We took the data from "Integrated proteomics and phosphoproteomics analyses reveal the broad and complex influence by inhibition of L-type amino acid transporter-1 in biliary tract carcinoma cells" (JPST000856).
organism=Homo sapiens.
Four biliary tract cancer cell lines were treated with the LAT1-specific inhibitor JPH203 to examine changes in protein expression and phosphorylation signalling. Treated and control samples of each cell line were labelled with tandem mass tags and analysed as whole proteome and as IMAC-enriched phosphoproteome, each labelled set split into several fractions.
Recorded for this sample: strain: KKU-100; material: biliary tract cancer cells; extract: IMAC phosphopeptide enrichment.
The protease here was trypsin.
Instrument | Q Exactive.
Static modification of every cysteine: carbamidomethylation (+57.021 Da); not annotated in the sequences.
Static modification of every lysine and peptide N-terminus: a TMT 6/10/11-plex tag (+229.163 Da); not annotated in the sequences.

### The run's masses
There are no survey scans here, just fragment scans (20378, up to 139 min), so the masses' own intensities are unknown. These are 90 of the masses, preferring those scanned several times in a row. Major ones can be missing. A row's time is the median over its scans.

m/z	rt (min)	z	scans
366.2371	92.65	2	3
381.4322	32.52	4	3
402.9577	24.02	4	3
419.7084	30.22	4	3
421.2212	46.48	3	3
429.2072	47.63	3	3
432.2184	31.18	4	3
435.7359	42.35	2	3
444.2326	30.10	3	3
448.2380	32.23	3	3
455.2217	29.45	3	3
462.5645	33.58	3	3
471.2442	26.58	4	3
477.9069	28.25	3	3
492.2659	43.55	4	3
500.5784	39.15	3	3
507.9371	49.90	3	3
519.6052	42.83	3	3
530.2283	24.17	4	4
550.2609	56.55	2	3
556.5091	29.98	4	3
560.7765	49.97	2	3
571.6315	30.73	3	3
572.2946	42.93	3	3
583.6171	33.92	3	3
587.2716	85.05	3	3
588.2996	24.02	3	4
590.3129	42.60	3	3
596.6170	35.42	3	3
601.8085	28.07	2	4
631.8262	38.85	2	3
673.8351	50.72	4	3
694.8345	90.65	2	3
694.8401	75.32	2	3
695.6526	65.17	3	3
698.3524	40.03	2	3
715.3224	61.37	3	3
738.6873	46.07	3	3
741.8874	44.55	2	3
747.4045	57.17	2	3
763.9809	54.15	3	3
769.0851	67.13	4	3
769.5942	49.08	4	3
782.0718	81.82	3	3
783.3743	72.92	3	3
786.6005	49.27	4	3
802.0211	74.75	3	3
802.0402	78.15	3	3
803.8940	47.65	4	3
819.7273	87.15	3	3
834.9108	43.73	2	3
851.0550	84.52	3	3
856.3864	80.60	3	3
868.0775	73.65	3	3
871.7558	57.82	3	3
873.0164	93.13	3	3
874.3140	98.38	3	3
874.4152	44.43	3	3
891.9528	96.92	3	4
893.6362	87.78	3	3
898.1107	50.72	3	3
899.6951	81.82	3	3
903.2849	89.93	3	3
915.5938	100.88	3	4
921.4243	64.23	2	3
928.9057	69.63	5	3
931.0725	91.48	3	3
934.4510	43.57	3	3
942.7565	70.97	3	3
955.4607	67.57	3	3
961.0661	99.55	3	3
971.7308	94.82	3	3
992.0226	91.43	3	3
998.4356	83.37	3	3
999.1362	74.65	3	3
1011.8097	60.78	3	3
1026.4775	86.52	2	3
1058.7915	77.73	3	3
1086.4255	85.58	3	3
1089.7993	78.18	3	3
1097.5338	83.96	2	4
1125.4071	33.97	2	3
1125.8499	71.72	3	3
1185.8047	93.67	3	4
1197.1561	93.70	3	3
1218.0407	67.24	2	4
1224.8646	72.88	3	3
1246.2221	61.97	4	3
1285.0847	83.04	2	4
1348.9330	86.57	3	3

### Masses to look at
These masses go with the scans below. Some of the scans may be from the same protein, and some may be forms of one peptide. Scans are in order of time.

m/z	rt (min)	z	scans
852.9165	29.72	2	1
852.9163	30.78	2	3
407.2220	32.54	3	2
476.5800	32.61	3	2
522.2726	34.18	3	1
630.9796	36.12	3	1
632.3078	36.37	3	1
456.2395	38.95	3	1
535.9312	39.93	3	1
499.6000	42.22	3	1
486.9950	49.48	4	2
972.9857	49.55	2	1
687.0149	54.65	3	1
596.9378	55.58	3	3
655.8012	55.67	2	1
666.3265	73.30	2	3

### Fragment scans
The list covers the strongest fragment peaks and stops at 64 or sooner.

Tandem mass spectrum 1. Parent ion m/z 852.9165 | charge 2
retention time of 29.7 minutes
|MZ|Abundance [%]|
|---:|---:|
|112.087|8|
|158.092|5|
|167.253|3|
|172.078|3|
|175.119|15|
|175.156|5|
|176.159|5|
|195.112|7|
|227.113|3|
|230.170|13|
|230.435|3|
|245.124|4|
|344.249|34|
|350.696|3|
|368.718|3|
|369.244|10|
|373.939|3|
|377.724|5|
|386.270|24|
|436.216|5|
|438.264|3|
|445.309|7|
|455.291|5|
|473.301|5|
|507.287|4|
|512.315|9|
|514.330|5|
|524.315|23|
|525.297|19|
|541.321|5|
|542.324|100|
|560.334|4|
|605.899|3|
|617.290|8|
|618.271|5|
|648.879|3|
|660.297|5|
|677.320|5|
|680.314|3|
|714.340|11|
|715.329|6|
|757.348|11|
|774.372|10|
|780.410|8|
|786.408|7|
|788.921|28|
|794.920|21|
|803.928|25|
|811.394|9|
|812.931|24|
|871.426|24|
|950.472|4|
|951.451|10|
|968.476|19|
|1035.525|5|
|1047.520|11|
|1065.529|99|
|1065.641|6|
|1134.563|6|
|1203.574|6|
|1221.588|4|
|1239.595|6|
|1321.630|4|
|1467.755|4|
Interpretation: RSS[+79.9663]PPPPPSGSSSR
Probability correct: 0.99
Protein: Zinc finger protein 318 (ZNF318, Q5VUA4)
Labelled peaks:
175.119: y1
436.216: y4
677.320: y7
774.372: y8
871.426: y9
968.476: y10
1065.529: y11
386.270: b1
473.301: b2
158.092: y1-NH3
245.124: y2-NH3
757.348: y8-NH3
950.472: y10-H2O
951.451: y10-NH3
1047.520: y11-H2O
1221.588: y13-H3PO4
455.291: b2-H2O
542.324: b3-H3PO4
445.309: a2
803.928: parent-H3PO4 2+
195.112: int. PP
112.087: imm. R-NH3
230.170: intact tag

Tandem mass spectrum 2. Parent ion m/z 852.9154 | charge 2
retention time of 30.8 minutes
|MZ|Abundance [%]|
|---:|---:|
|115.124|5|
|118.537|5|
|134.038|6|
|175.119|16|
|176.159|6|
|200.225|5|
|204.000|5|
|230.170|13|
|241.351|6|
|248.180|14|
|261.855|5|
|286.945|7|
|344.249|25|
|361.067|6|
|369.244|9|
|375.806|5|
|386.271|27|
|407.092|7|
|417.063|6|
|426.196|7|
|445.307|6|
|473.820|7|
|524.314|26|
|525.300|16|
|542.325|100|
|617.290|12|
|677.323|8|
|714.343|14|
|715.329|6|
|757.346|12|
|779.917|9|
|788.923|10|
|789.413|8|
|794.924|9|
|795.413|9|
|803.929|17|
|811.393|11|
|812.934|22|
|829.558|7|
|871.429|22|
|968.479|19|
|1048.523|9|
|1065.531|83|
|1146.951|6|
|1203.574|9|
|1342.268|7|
The same precursor as scan 1. Shared peaks include that scan's b1, y1, y7, y9, y10 and y11.
Interpretation: RSS[+79.9663]PPPPPSGSSSR
Probability correct: 0.90
Protein: Zinc finger protein 318 (ZNF318, Q5VUA4)
Labelled peaks:
175.119: y1
677.323: y7
871.429: y9
968.479: y10
1065.531: y11
386.271: b1
757.346: y8-NH3
542.325: b3-H3PO4
445.307: a2
803.929: parent-H3PO4 2+
426.196: int. PPSGS
230.170: intact tag

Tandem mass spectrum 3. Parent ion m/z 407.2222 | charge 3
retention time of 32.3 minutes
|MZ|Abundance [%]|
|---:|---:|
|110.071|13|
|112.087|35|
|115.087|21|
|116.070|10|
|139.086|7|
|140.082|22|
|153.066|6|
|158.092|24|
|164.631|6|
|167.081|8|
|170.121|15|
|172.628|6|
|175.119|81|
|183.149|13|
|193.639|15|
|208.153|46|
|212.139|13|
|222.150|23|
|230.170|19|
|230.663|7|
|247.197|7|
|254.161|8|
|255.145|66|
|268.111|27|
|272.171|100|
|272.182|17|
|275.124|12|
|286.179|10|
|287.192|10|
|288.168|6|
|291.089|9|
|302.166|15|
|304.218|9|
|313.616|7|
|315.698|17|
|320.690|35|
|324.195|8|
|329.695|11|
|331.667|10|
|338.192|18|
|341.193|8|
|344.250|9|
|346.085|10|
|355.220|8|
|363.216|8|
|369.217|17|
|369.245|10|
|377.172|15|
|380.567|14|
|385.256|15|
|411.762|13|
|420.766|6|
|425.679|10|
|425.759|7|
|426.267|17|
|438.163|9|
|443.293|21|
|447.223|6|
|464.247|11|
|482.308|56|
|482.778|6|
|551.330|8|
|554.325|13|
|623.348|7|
Interpretation: GRAGS[+79.9663]PLPR
Probability correct: 0.60
Close rivals: RGQS[+79.9663]PLPR, 0.30
The fragments do not clearly separate these candidates.
Labelled peaks, taking the likeliest candidate:
175.119: y1
272.171: y2
385.256: y3
482.308: y4
287.192: b1
443.293: b2
222.150: b2 2+
286.179: b4 2+
158.092: y1-NH3
254.161: y2-H2O
255.145: y2-NH3
551.330: y5-H3PO4
426.267: b2-NH3
554.325: b4-NH3
320.690: b5-H3PO4 2+
369.217: b6-H3PO4 2+
425.759: b7-H3PO4 2+
112.087: imm. R-NH3
230.170: intact tag

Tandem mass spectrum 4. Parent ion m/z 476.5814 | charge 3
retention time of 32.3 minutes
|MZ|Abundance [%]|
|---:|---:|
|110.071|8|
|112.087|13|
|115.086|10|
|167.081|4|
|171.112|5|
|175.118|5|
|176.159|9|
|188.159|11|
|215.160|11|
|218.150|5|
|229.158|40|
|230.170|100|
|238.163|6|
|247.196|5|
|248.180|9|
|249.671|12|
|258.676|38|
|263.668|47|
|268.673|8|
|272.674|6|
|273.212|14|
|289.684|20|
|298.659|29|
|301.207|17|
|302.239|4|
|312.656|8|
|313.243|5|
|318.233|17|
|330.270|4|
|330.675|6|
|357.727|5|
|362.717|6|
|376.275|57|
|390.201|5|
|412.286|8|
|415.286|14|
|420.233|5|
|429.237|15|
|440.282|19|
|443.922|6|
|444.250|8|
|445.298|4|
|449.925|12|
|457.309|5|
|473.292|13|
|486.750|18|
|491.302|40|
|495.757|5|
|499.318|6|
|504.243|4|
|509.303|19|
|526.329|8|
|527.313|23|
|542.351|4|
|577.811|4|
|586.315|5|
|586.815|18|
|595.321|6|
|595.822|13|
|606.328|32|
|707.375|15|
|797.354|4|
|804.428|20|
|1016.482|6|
Interpretation: ARS[+79.9663]PTDDK
Probability correct: 0.99
Protein: Serine/threonine-protein kinase PRP4 homolog (PRP4K, Q13523)
Labelled peaks:
376.275: y1
491.302: y2
606.328: y3
707.375: y4
804.428: y5
301.207: b1
457.309: b2
229.158: b2 2+
312.656: b3 2+
473.292: y2-H2O
440.282: b2-NH3
526.329: b3-H3PO4
263.668: b3-H3PO4 2+
362.717: b5-H3PO4 2+
420.233: b6-H3PO4 2+
273.212: a1
443.922: parent-H3PO4 3+
112.087: imm. R-NH3
230.170: intact tag

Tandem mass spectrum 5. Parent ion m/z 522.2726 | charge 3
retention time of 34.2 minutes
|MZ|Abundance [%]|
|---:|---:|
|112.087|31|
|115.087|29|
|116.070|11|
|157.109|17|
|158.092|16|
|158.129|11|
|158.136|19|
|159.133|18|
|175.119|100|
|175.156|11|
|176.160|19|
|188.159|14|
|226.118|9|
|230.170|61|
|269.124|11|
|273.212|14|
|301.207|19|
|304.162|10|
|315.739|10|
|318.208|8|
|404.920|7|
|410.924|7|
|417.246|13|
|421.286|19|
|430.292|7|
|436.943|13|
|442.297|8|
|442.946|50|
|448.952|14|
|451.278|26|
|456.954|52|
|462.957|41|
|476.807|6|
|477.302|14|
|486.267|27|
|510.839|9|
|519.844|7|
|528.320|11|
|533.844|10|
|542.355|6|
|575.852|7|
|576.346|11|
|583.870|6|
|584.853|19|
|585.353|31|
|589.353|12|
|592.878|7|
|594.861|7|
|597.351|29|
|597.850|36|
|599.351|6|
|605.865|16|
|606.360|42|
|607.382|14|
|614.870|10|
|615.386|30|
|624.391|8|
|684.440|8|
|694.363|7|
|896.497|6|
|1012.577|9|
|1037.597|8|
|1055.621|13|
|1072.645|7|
Interpretation: AKS[+79.9663]RS[+79.9663]LER
Probability correct: 0.99
Protein: Serine/threonine-protein kinase PRP4 homolog (PRP4K, Q13523)
Labelled peaks:
175.119: y1
304.162: y2
417.246: y3
301.207: b1
157.109: y1-H2O
158.092: y1-NH3
486.267: y4-H3PO4
442.297: b4-H3PO4 2+
273.212: a1
112.087: imm. R-NH3
230.170: intact tag

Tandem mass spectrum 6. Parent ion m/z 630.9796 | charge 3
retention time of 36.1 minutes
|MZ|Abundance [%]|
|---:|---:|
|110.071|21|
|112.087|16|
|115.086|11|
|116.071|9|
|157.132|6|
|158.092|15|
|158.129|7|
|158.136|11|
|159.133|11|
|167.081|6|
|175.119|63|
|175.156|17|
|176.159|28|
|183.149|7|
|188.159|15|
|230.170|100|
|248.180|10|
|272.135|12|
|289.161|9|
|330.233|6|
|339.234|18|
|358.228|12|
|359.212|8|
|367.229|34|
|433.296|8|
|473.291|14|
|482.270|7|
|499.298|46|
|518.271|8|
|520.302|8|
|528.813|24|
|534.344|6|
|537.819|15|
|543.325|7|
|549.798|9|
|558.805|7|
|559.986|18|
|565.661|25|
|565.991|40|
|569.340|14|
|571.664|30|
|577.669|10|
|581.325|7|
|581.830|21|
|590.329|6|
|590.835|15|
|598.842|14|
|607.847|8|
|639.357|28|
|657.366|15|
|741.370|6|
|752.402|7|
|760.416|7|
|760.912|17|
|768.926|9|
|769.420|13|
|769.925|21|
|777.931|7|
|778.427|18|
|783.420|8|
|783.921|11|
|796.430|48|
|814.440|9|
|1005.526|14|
Interpretation: ERS[+79.9663]KDAS[+79.9663]PINR
Probability correct: 0.99
Protein: Serine/threonine-protein kinase PRP4 homolog (PRP4K, Q13523)
Labelled peaks:
175.119: y1
289.161: y2
499.298: y4
359.212: b1
158.092: y1-NH3
272.135: y2-NH3
482.270: y4-NH3
639.357: y6-H3PO4
528.813: b5-H3PO4 2+
112.087: imm. R-NH3
230.170: intact tag

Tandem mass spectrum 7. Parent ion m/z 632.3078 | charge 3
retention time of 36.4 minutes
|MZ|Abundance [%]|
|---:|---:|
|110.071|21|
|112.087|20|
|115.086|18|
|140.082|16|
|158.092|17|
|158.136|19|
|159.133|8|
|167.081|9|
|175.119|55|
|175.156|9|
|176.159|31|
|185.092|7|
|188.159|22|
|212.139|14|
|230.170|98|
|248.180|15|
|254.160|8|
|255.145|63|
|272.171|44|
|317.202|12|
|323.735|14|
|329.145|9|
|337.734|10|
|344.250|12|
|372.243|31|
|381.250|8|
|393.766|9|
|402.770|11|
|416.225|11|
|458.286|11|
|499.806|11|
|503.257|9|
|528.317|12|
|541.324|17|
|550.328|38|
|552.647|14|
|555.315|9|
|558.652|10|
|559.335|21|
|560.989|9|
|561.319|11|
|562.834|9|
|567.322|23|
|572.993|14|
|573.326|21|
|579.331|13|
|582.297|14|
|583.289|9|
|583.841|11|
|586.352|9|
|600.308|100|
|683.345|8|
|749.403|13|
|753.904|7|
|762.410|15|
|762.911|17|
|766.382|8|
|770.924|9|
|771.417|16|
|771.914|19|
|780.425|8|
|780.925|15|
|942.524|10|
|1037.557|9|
Interpretation: SKSAT[+79.9663]TT[+79.9663]PSGSPR
Probability correct: 0.45
Close rivals: SKS[+79.9663]ATTT[+79.9663]PSGSPR, 0.40; SKSATT[+79.9663]T[+79.9663]PSGSPR, 0.05
These differ only in where the modification sits.
Protein: AP2-associated protein kinase 1 (AAK1, Q2M2I8)
Labelled peaks, taking the likeliest candidate:
175.119: y1
272.171: y2
416.225: y4
503.257: y5
600.308: y6
317.202: b1
337.734: b2 2+
381.250: b3 2+
158.092: y1-NH3
254.160: y2-H2O
255.145: y2-NH3
582.297: y6-H2O
683.345: y7-H3PO4
372.243: b3-H2O 2+
458.286: b5-H3PO4 2+
329.145: int. PSGS
112.087: imm. R-NH3
230.170: intact tag

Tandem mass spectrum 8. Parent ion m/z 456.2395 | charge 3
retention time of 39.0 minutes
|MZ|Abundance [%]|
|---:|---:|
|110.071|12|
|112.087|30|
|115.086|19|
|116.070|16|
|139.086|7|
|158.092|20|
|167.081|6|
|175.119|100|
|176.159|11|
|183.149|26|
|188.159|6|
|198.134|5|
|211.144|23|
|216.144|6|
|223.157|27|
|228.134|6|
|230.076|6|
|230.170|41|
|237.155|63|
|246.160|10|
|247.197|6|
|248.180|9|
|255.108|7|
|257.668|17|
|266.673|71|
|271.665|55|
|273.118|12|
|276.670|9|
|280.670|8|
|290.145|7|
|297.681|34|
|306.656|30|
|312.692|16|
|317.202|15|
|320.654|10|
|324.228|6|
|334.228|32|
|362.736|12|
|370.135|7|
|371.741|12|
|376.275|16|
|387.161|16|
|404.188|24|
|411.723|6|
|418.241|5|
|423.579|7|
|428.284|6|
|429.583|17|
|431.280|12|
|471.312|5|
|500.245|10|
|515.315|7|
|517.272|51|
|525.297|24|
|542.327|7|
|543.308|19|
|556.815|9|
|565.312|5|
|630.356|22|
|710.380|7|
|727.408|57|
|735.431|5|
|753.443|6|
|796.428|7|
Interpretation: SRS[+79.9663]PLLNDR
Probability correct: 0.99
Protein: Serine/threonine-protein kinase PRP4 homolog (PRP4K, Q13523)
Labelled peaks:
175.119: y1
290.145: y2
404.188: y3
517.272: y4
630.356: y5
727.408: y6
317.202: b1
237.155: b2 2+
320.654: b3 2+
158.092: y1-NH3
273.118: y2-NH3
387.161: y3-NH3
500.245: y4-NH3
710.380: y6-NH3
796.428: y7-H3PO4
542.327: b3-H3PO4
271.665: b3-H3PO4 2+
423.579: parent-H3PO4 3+
183.149: int. PL-CO
211.144: int. PL
228.134: int. LN
230.076: int. ND
324.228: int. PLL
112.087: imm. R-NH3
230.170: intact tag

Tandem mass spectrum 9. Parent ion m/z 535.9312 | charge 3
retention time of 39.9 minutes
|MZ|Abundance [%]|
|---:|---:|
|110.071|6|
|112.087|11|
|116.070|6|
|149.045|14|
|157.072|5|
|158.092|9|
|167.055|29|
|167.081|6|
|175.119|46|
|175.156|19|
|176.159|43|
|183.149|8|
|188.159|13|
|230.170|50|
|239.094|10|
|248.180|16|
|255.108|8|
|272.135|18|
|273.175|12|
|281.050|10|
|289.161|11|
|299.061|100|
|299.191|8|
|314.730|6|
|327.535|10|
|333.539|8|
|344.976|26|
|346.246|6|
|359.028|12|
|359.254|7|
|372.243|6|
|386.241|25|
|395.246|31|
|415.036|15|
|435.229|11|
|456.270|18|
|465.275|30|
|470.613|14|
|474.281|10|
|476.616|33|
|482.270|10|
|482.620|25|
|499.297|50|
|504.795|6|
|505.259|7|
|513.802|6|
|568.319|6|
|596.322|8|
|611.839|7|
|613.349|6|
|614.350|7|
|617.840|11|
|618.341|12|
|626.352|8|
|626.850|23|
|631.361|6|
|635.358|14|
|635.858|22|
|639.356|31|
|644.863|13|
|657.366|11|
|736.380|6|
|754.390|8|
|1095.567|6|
Against scan 6, this peptide measures about 285.15 Da lighter. Shared peaks include scan 6's y1, y2 and y4.
Interpretation: S[+79.9663]KDAS[+79.9663]PINR
Probability correct: 0.99
Protein: Serine/threonine-protein kinase PRP4 homolog (PRP4K, Q13523)
Labelled peaks:
175.119: y1
289.161: y2
499.297: y4
435.229: b3 2+
158.092: y1-NH3
272.135: y2-NH3
482.270: y4-NH3
568.319: y5-H3PO4
639.356: y6-H3PO4
754.390: y7-H3PO4
386.241: b3-H3PO4 2+
505.259: b5-H3PO4 2+
112.087: imm. R-NH3
230.170: intact tag

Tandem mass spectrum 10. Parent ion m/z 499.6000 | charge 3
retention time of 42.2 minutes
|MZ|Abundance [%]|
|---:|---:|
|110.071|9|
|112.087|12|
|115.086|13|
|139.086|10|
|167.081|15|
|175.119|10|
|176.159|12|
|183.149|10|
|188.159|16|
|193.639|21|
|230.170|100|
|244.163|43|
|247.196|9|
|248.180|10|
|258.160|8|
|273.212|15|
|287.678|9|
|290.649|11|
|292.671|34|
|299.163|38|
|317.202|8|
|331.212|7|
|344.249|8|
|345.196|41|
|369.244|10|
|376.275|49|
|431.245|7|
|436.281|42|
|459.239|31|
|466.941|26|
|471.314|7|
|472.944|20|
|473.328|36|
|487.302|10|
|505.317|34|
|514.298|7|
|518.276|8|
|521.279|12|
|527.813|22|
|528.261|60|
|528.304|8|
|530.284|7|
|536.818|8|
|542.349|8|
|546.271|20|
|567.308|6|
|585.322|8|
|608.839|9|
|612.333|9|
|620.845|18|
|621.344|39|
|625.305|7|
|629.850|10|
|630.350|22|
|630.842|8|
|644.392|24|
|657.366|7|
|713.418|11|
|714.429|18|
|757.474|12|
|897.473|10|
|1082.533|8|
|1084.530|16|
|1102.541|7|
Interpretation: DNS[+79.9663]PLREK
Probability correct: 0.99
Protein: Zinc finger protein 318 (ZNF318, Q5VUA4)
Labelled peaks:
376.275: y1
505.317: y2
331.212: y3 2+
436.281: y5 2+
345.196: b1
459.239: b2
487.302: y2-H2O
644.392: y3-NH3
757.474: y4-NH3
527.813: y7-H3PO4 2+
528.261: b3-H3PO4
317.202: a1
431.245: a2
466.941: parent-H3PO4 3+
112.087: imm. R-NH3
230.170: intact tag

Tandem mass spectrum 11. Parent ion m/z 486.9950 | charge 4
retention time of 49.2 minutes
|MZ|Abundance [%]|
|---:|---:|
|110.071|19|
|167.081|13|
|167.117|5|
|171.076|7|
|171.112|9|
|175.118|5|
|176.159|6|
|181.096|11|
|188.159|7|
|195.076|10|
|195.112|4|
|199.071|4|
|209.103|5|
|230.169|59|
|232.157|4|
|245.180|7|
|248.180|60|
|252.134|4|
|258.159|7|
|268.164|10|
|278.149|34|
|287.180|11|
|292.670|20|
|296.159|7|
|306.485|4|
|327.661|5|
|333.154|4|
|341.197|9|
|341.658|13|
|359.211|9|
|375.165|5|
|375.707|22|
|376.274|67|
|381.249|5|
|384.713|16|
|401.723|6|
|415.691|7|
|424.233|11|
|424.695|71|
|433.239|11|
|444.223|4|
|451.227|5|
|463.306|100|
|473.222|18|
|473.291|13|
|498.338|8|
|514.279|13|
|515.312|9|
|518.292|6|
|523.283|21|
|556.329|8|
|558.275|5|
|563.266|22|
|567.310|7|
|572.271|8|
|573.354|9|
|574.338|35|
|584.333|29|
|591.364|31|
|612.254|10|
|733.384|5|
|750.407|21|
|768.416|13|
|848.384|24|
Interpretation: ERS[+79.9663]PS[+79.9663]PPTIQSK
Probability correct: 0.65
Close rivals: ERS[+79.9663]PSPPT[+79.9663]IQSK, 0.35
These differ only in where the modification sits.
Protein: Genetic suppressor element 1 (GSE1, Q14687)
Labelled peaks, taking the likeliest candidate:
376.274: y1
463.306: y2
232.157: y2 2+
591.364: y3
359.211: b1
515.312: b2
258.159: b2 2+
341.658: b3 2+
573.354: y3-H2O
574.338: y3-NH3
287.180: y3-H2O 2+
584.333: b3-H3PO4
292.670: b3-H3PO4 2+
341.197: b4-H3PO4 2+
848.384: b5-H3PO4
424.695: b5-H3PO4 2+
473.222: b6-H3PO4 2+
572.271: b8-H3PO4 2+
612.254: b8-H2O 2+
167.117: int. PP-CO
195.112: int. PP
278.149: int. PPT-H2O
296.159: int. PPT
230.169: intact tag

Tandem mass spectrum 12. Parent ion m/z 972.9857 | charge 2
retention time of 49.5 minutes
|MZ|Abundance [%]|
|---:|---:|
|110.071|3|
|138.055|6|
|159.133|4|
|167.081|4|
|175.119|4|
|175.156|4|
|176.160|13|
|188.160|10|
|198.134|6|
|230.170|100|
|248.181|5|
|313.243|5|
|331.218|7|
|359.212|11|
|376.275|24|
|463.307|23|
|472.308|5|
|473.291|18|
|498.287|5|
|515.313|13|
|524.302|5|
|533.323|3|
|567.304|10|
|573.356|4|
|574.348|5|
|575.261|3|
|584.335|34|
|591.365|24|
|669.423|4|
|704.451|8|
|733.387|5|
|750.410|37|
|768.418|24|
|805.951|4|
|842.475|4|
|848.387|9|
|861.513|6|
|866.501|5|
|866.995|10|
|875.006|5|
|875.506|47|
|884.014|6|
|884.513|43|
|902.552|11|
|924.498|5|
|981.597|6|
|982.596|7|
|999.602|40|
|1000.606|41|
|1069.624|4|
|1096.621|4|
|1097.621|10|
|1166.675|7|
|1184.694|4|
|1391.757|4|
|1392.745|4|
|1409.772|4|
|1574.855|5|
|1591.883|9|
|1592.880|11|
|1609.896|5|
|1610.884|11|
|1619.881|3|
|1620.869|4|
Interpretation: ERS[+79.9663]PS[+79.9663]PPTIQSK
Probability correct: 0.98
Protein: Genetic suppressor element 1 (GSE1, Q14687)
Labelled peaks:
376.275: y1
463.307: y2
591.365: y3
704.451: y4
902.552: y6
999.602: y7
359.212: b1
515.313: b2
573.356: y3-H2O
981.597: y7-H2O
498.287: b2-NH3
584.335: b3-H3PO4
848.387: b5-H3PO4
331.218: a1
230.170: intact tag
1000.606: y7 13C

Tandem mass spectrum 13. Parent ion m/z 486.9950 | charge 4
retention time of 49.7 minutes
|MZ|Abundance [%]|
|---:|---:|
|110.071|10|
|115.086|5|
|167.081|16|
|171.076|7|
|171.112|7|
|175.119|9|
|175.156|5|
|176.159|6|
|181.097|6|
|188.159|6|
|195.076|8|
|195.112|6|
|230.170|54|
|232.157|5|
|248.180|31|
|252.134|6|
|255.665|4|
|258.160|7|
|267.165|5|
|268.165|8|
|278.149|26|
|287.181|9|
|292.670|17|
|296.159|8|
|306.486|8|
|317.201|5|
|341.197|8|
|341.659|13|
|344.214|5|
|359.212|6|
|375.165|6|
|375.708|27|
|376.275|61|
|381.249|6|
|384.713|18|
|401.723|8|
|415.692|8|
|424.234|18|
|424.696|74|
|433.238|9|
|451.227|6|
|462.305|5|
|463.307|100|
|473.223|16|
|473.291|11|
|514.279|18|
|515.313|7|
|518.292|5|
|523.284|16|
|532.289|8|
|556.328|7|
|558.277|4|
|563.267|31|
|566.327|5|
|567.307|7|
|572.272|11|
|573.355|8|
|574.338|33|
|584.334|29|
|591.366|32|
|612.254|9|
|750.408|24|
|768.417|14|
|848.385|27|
Same neutral mass as scan 12, at another charge and at about the same time. Shared peaks include scan 12's b1, b2, y1, y2 and y3.
Interpretation: ERS[+79.9663]PS[+79.9663]PPTIQSK
Probability correct: 0.70
Close rivals: ERS[+79.9663]PSPPT[+79.9663]IQSK, 0.30
These differ only in where the modification sits.
Protein: Genetic suppressor element 1 (GSE1, Q14687)
Labelled peaks, taking the likeliest candidate:
376.275: y1
463.307: y2
232.157: y2 2+
591.366: y3
359.212: b1
515.313: b2
258.160: b2 2+
341.659: b3 2+
573.355: y3-H2O
574.338: y3-NH3
287.181: y3-H2O 2+
344.214: y4-NH3 2+
584.334: b3-H3PO4
292.670: b3-H3PO4 2+
341.197: b4-H3PO4 2+
848.385: b5-H3PO4
424.696: b5-H3PO4 2+
473.223: b6-H3PO4 2+
572.272: b8-H3PO4 2+
612.254: b8-H2O 2+
195.112: int. PP
278.149: int. PPT-H2O
296.159: int. PPT
230.170: intact tag

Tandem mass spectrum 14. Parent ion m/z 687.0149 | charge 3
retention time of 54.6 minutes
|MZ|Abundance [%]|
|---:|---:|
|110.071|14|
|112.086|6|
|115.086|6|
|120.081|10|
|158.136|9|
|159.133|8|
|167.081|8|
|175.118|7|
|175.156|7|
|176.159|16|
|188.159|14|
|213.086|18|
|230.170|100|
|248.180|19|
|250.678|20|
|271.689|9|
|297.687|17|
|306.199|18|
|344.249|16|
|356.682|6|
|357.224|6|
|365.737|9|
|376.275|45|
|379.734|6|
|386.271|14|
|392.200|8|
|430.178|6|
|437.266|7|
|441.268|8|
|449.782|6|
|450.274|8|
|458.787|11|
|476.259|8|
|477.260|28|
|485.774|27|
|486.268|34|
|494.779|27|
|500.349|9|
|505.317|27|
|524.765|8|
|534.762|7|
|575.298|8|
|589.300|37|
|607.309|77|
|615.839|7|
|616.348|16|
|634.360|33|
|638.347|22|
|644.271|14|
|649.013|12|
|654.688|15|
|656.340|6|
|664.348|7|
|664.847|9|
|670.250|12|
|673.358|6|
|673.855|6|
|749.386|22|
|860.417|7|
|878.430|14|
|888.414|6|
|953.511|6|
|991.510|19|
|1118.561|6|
Interpretation: RRS[+79.9663]FPDIEDEEK
Probability correct: 0.99
Protein: Zinc finger protein 318 (ZNF318, Q5VUA4)
Labelled peaks:
376.275: y1
505.317: y2
634.360: y3
749.386: y4
878.430: y5
991.510: y6
386.271: b1
271.689: b2 2+
534.762: b6 2+
616.348: y3-H2O
860.417: y5-H2O
306.199: b3-H3PO4 2+
379.734: b4-H3PO4 2+
485.774: b6-H3PO4 2+
664.348: b9-H3PO4 2+
112.086: imm. R-NH3
120.081: imm. F
230.170: intact tag
664.847: b9-H3PO4 2+ 13C

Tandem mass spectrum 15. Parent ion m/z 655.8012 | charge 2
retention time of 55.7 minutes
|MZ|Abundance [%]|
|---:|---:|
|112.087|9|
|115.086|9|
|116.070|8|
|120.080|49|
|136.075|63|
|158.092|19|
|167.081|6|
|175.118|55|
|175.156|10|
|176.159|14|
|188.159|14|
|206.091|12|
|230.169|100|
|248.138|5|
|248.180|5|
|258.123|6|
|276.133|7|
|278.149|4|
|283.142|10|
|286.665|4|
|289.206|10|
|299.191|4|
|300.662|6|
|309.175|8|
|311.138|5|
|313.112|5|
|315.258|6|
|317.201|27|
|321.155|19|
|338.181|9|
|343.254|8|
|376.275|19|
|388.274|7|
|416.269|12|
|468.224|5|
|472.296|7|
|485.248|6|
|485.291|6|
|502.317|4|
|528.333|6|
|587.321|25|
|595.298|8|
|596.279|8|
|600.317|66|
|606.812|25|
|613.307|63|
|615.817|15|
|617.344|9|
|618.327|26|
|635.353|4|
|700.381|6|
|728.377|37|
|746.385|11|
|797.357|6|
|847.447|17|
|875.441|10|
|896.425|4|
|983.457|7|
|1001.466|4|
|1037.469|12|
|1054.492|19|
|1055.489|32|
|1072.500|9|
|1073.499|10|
Interpretation: SVS[+79.9663]DQFYR
Probability correct: 0.99
Protein: Eukaryotic translation initiation factor 5 (EIF5, P55010)
Labelled peaks:
175.118: y1
338.181: y2
485.248: y3
613.307: y4
317.201: b1
416.269: b2
158.092: y1-NH3
321.155: y2-NH3
468.224: y3-NH3
595.298: y4-H2O
596.279: y4-NH3
797.357: y6-H3PO4
896.425: y7-H3PO4
485.291: b3-H3PO4
600.317: b4-H3PO4
728.377: b5-H3PO4
875.441: b6-H3PO4
289.206: a1
388.274: a2
606.812: parent-H3PO4 2+
248.138: int. QF-CO
276.133: int. QF
283.142: int. FY-CO
311.138: int. FY
112.087: imm. R-NH3
120.080: imm. F
136.075: imm. Y
230.169: intact tag

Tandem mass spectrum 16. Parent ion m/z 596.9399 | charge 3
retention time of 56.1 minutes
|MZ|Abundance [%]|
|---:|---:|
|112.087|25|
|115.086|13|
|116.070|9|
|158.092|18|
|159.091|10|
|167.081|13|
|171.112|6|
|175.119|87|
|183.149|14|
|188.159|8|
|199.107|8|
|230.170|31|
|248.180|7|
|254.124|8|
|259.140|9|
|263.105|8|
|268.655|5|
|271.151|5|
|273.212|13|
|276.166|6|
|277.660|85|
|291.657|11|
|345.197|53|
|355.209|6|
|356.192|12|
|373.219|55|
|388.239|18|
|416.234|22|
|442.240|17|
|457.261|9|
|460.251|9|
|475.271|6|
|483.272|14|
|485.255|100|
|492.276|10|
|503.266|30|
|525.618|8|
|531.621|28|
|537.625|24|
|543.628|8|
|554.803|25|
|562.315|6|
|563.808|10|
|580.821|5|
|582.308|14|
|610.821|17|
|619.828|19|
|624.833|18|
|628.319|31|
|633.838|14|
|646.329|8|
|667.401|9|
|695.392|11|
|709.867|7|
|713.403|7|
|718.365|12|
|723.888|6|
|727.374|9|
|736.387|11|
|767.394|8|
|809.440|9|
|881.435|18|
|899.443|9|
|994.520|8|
Interpretation: DAS[+79.9663]PINRWS[+79.9663]PTR
Probability correct: 0.99
Protein: Serine/threonine-protein kinase PRP4 homolog (PRP4K, Q13523)
Labelled peaks:
175.119: y1
276.166: y2
373.219: y3
345.197: b1
416.234: b2
158.092: y1-NH3
259.140: y2-NH3
355.209: y3-H2O
356.192: y3-NH3
442.240: y4-H3PO4
628.319: y5-H3PO4
554.803: y9-H3PO4 2+
485.255: b3-H3PO4
582.308: b4-H3PO4
695.392: b5-H3PO4
809.440: b6-H3PO4
483.272: b7-H3PO4 2+
388.239: a2
171.112: int. PT-CO
199.107: int. PT
271.151: int. NR
112.087: imm. R-NH3
159.091: imm. W
230.170: intact tag

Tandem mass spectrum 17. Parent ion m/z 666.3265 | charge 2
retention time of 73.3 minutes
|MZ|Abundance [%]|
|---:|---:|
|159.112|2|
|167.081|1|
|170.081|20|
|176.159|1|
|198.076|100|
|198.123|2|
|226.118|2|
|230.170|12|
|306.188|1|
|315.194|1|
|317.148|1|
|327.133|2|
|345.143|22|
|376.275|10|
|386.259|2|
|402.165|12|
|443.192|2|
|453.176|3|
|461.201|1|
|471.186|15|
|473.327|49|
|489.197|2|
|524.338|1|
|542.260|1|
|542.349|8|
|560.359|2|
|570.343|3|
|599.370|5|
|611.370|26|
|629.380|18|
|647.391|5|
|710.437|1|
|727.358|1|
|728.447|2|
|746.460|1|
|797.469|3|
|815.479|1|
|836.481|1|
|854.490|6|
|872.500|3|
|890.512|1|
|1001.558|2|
Interpretation: T[+79.9663]PPSS[+79.9663]PK
Probability correct: 0.60
Close rivals: T[+79.9663]PPS[+79.9663]SPK, 0.40
These differ only in where the modification sits.
Protein: AP2-associated protein kinase 1 (AAK1, Q2M2I8) (or a close relative)
Labelled peaks, taking the likeliest candidate:
376.275: y1
473.327: y2
727.358: y4
542.349: y3-H3PO4
629.380: y4-H3PO4
315.194: y4-H3PO4 2+
230.170: intact tag

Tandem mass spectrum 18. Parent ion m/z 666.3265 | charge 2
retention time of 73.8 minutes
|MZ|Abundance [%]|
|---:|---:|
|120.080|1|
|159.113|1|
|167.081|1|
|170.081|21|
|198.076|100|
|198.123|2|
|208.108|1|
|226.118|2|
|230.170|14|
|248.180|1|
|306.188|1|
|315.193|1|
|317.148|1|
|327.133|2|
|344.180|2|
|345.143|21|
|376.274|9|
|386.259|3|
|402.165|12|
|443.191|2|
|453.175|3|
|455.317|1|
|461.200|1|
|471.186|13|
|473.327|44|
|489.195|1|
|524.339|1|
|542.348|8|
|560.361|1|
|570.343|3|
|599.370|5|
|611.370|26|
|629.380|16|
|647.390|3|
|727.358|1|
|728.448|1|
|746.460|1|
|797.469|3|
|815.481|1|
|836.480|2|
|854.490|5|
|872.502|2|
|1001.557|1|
Interpretation: T[+79.9663]PPSS[+79.9663]PK
Probability correct: 0.60
Close rivals: T[+79.9663]PPS[+79.9663]SPK, 0.35
These differ only in where the modification sits.
Protein: AP2-associated protein kinase 1 (AAK1, Q2M2I8) (or a close relative)
Labelled peaks, taking the likeliest candidate:
376.274: y1
473.327: y2
727.358: y4
455.317: y2-H2O
542.348: y3-H3PO4
629.380: y4-H3PO4
315.193: y4-H3PO4 2+
230.170: intact tag

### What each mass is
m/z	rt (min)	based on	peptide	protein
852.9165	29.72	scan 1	RSS[+79.9663]PPPPPSGSSSR	ZNF318
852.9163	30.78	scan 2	RSS[+79.9663]PPPPPSGSSSR	ZNF318
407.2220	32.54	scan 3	GRAGS[+79.9663]PLPR (uncertain)	-
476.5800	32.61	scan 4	ARS[+79.9663]PTDDK	PRP4K
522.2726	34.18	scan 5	AKS[+79.9663]RS[+79.9663]LER	PRP4K
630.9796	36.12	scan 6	ERS[+79.9663]KDAS[+79.9663]PINR	PRP4K
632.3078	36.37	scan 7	SKSAT[+79.9663]TT[+79.9663]PSGSPR (site uncertain)	AAK1
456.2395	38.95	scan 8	SRS[+79.9663]PLLNDR	PRP4K
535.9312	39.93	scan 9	S[+79.9663]KDAS[+79.9663]PINR	PRP4K
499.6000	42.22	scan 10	DNS[+79.9663]PLREK	ZNF318
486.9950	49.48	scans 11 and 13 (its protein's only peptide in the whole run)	ERS[+79.9663]PS[+79.9663]PPTIQSK (site uncertain)	GSE1 (rests on one peptide)
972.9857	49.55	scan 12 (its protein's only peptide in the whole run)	ERS[+79.9663]PS[+79.9663]PPTIQSK	GSE1 (rests on one peptide)
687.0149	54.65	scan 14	RRS[+79.9663]FPDIEDEEK	ZNF318
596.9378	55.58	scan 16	DAS[+79.9663]PINRWS[+79.9663]PTR	PRP4K
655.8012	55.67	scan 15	SVS[+79.9663]DQFYR	EIF5
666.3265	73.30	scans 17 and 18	T[+79.9663]PPSS[+79.9663]PK (site uncertain)	AAK1 (or a close relative)

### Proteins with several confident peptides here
- Scans 1, 2, 10 and 14: 3 peptides of Zinc finger protein 318 (ZNF318, Q5VUA4). These scans cover residues 38-51, 462-469 and 525-536 of its 2279 residues.
- Scans 4, 5, 6, 8, 9 and 16: 6 peptides of Serine/threonine-protein kinase PRP4 homolog (PRP4K, Q13523). These scans cover residues 255-262, 366-374, 392-399 and 425-440 of its 1007 residues.
- Scans 7, 17 and 18: 2 peptides of AP2-associated protein kinase 1 (AAK1, Q2M2I8). These scans cover residues 620-626 and 668-680 of its 961 residues. 1 of the peptides could also come from a close relative.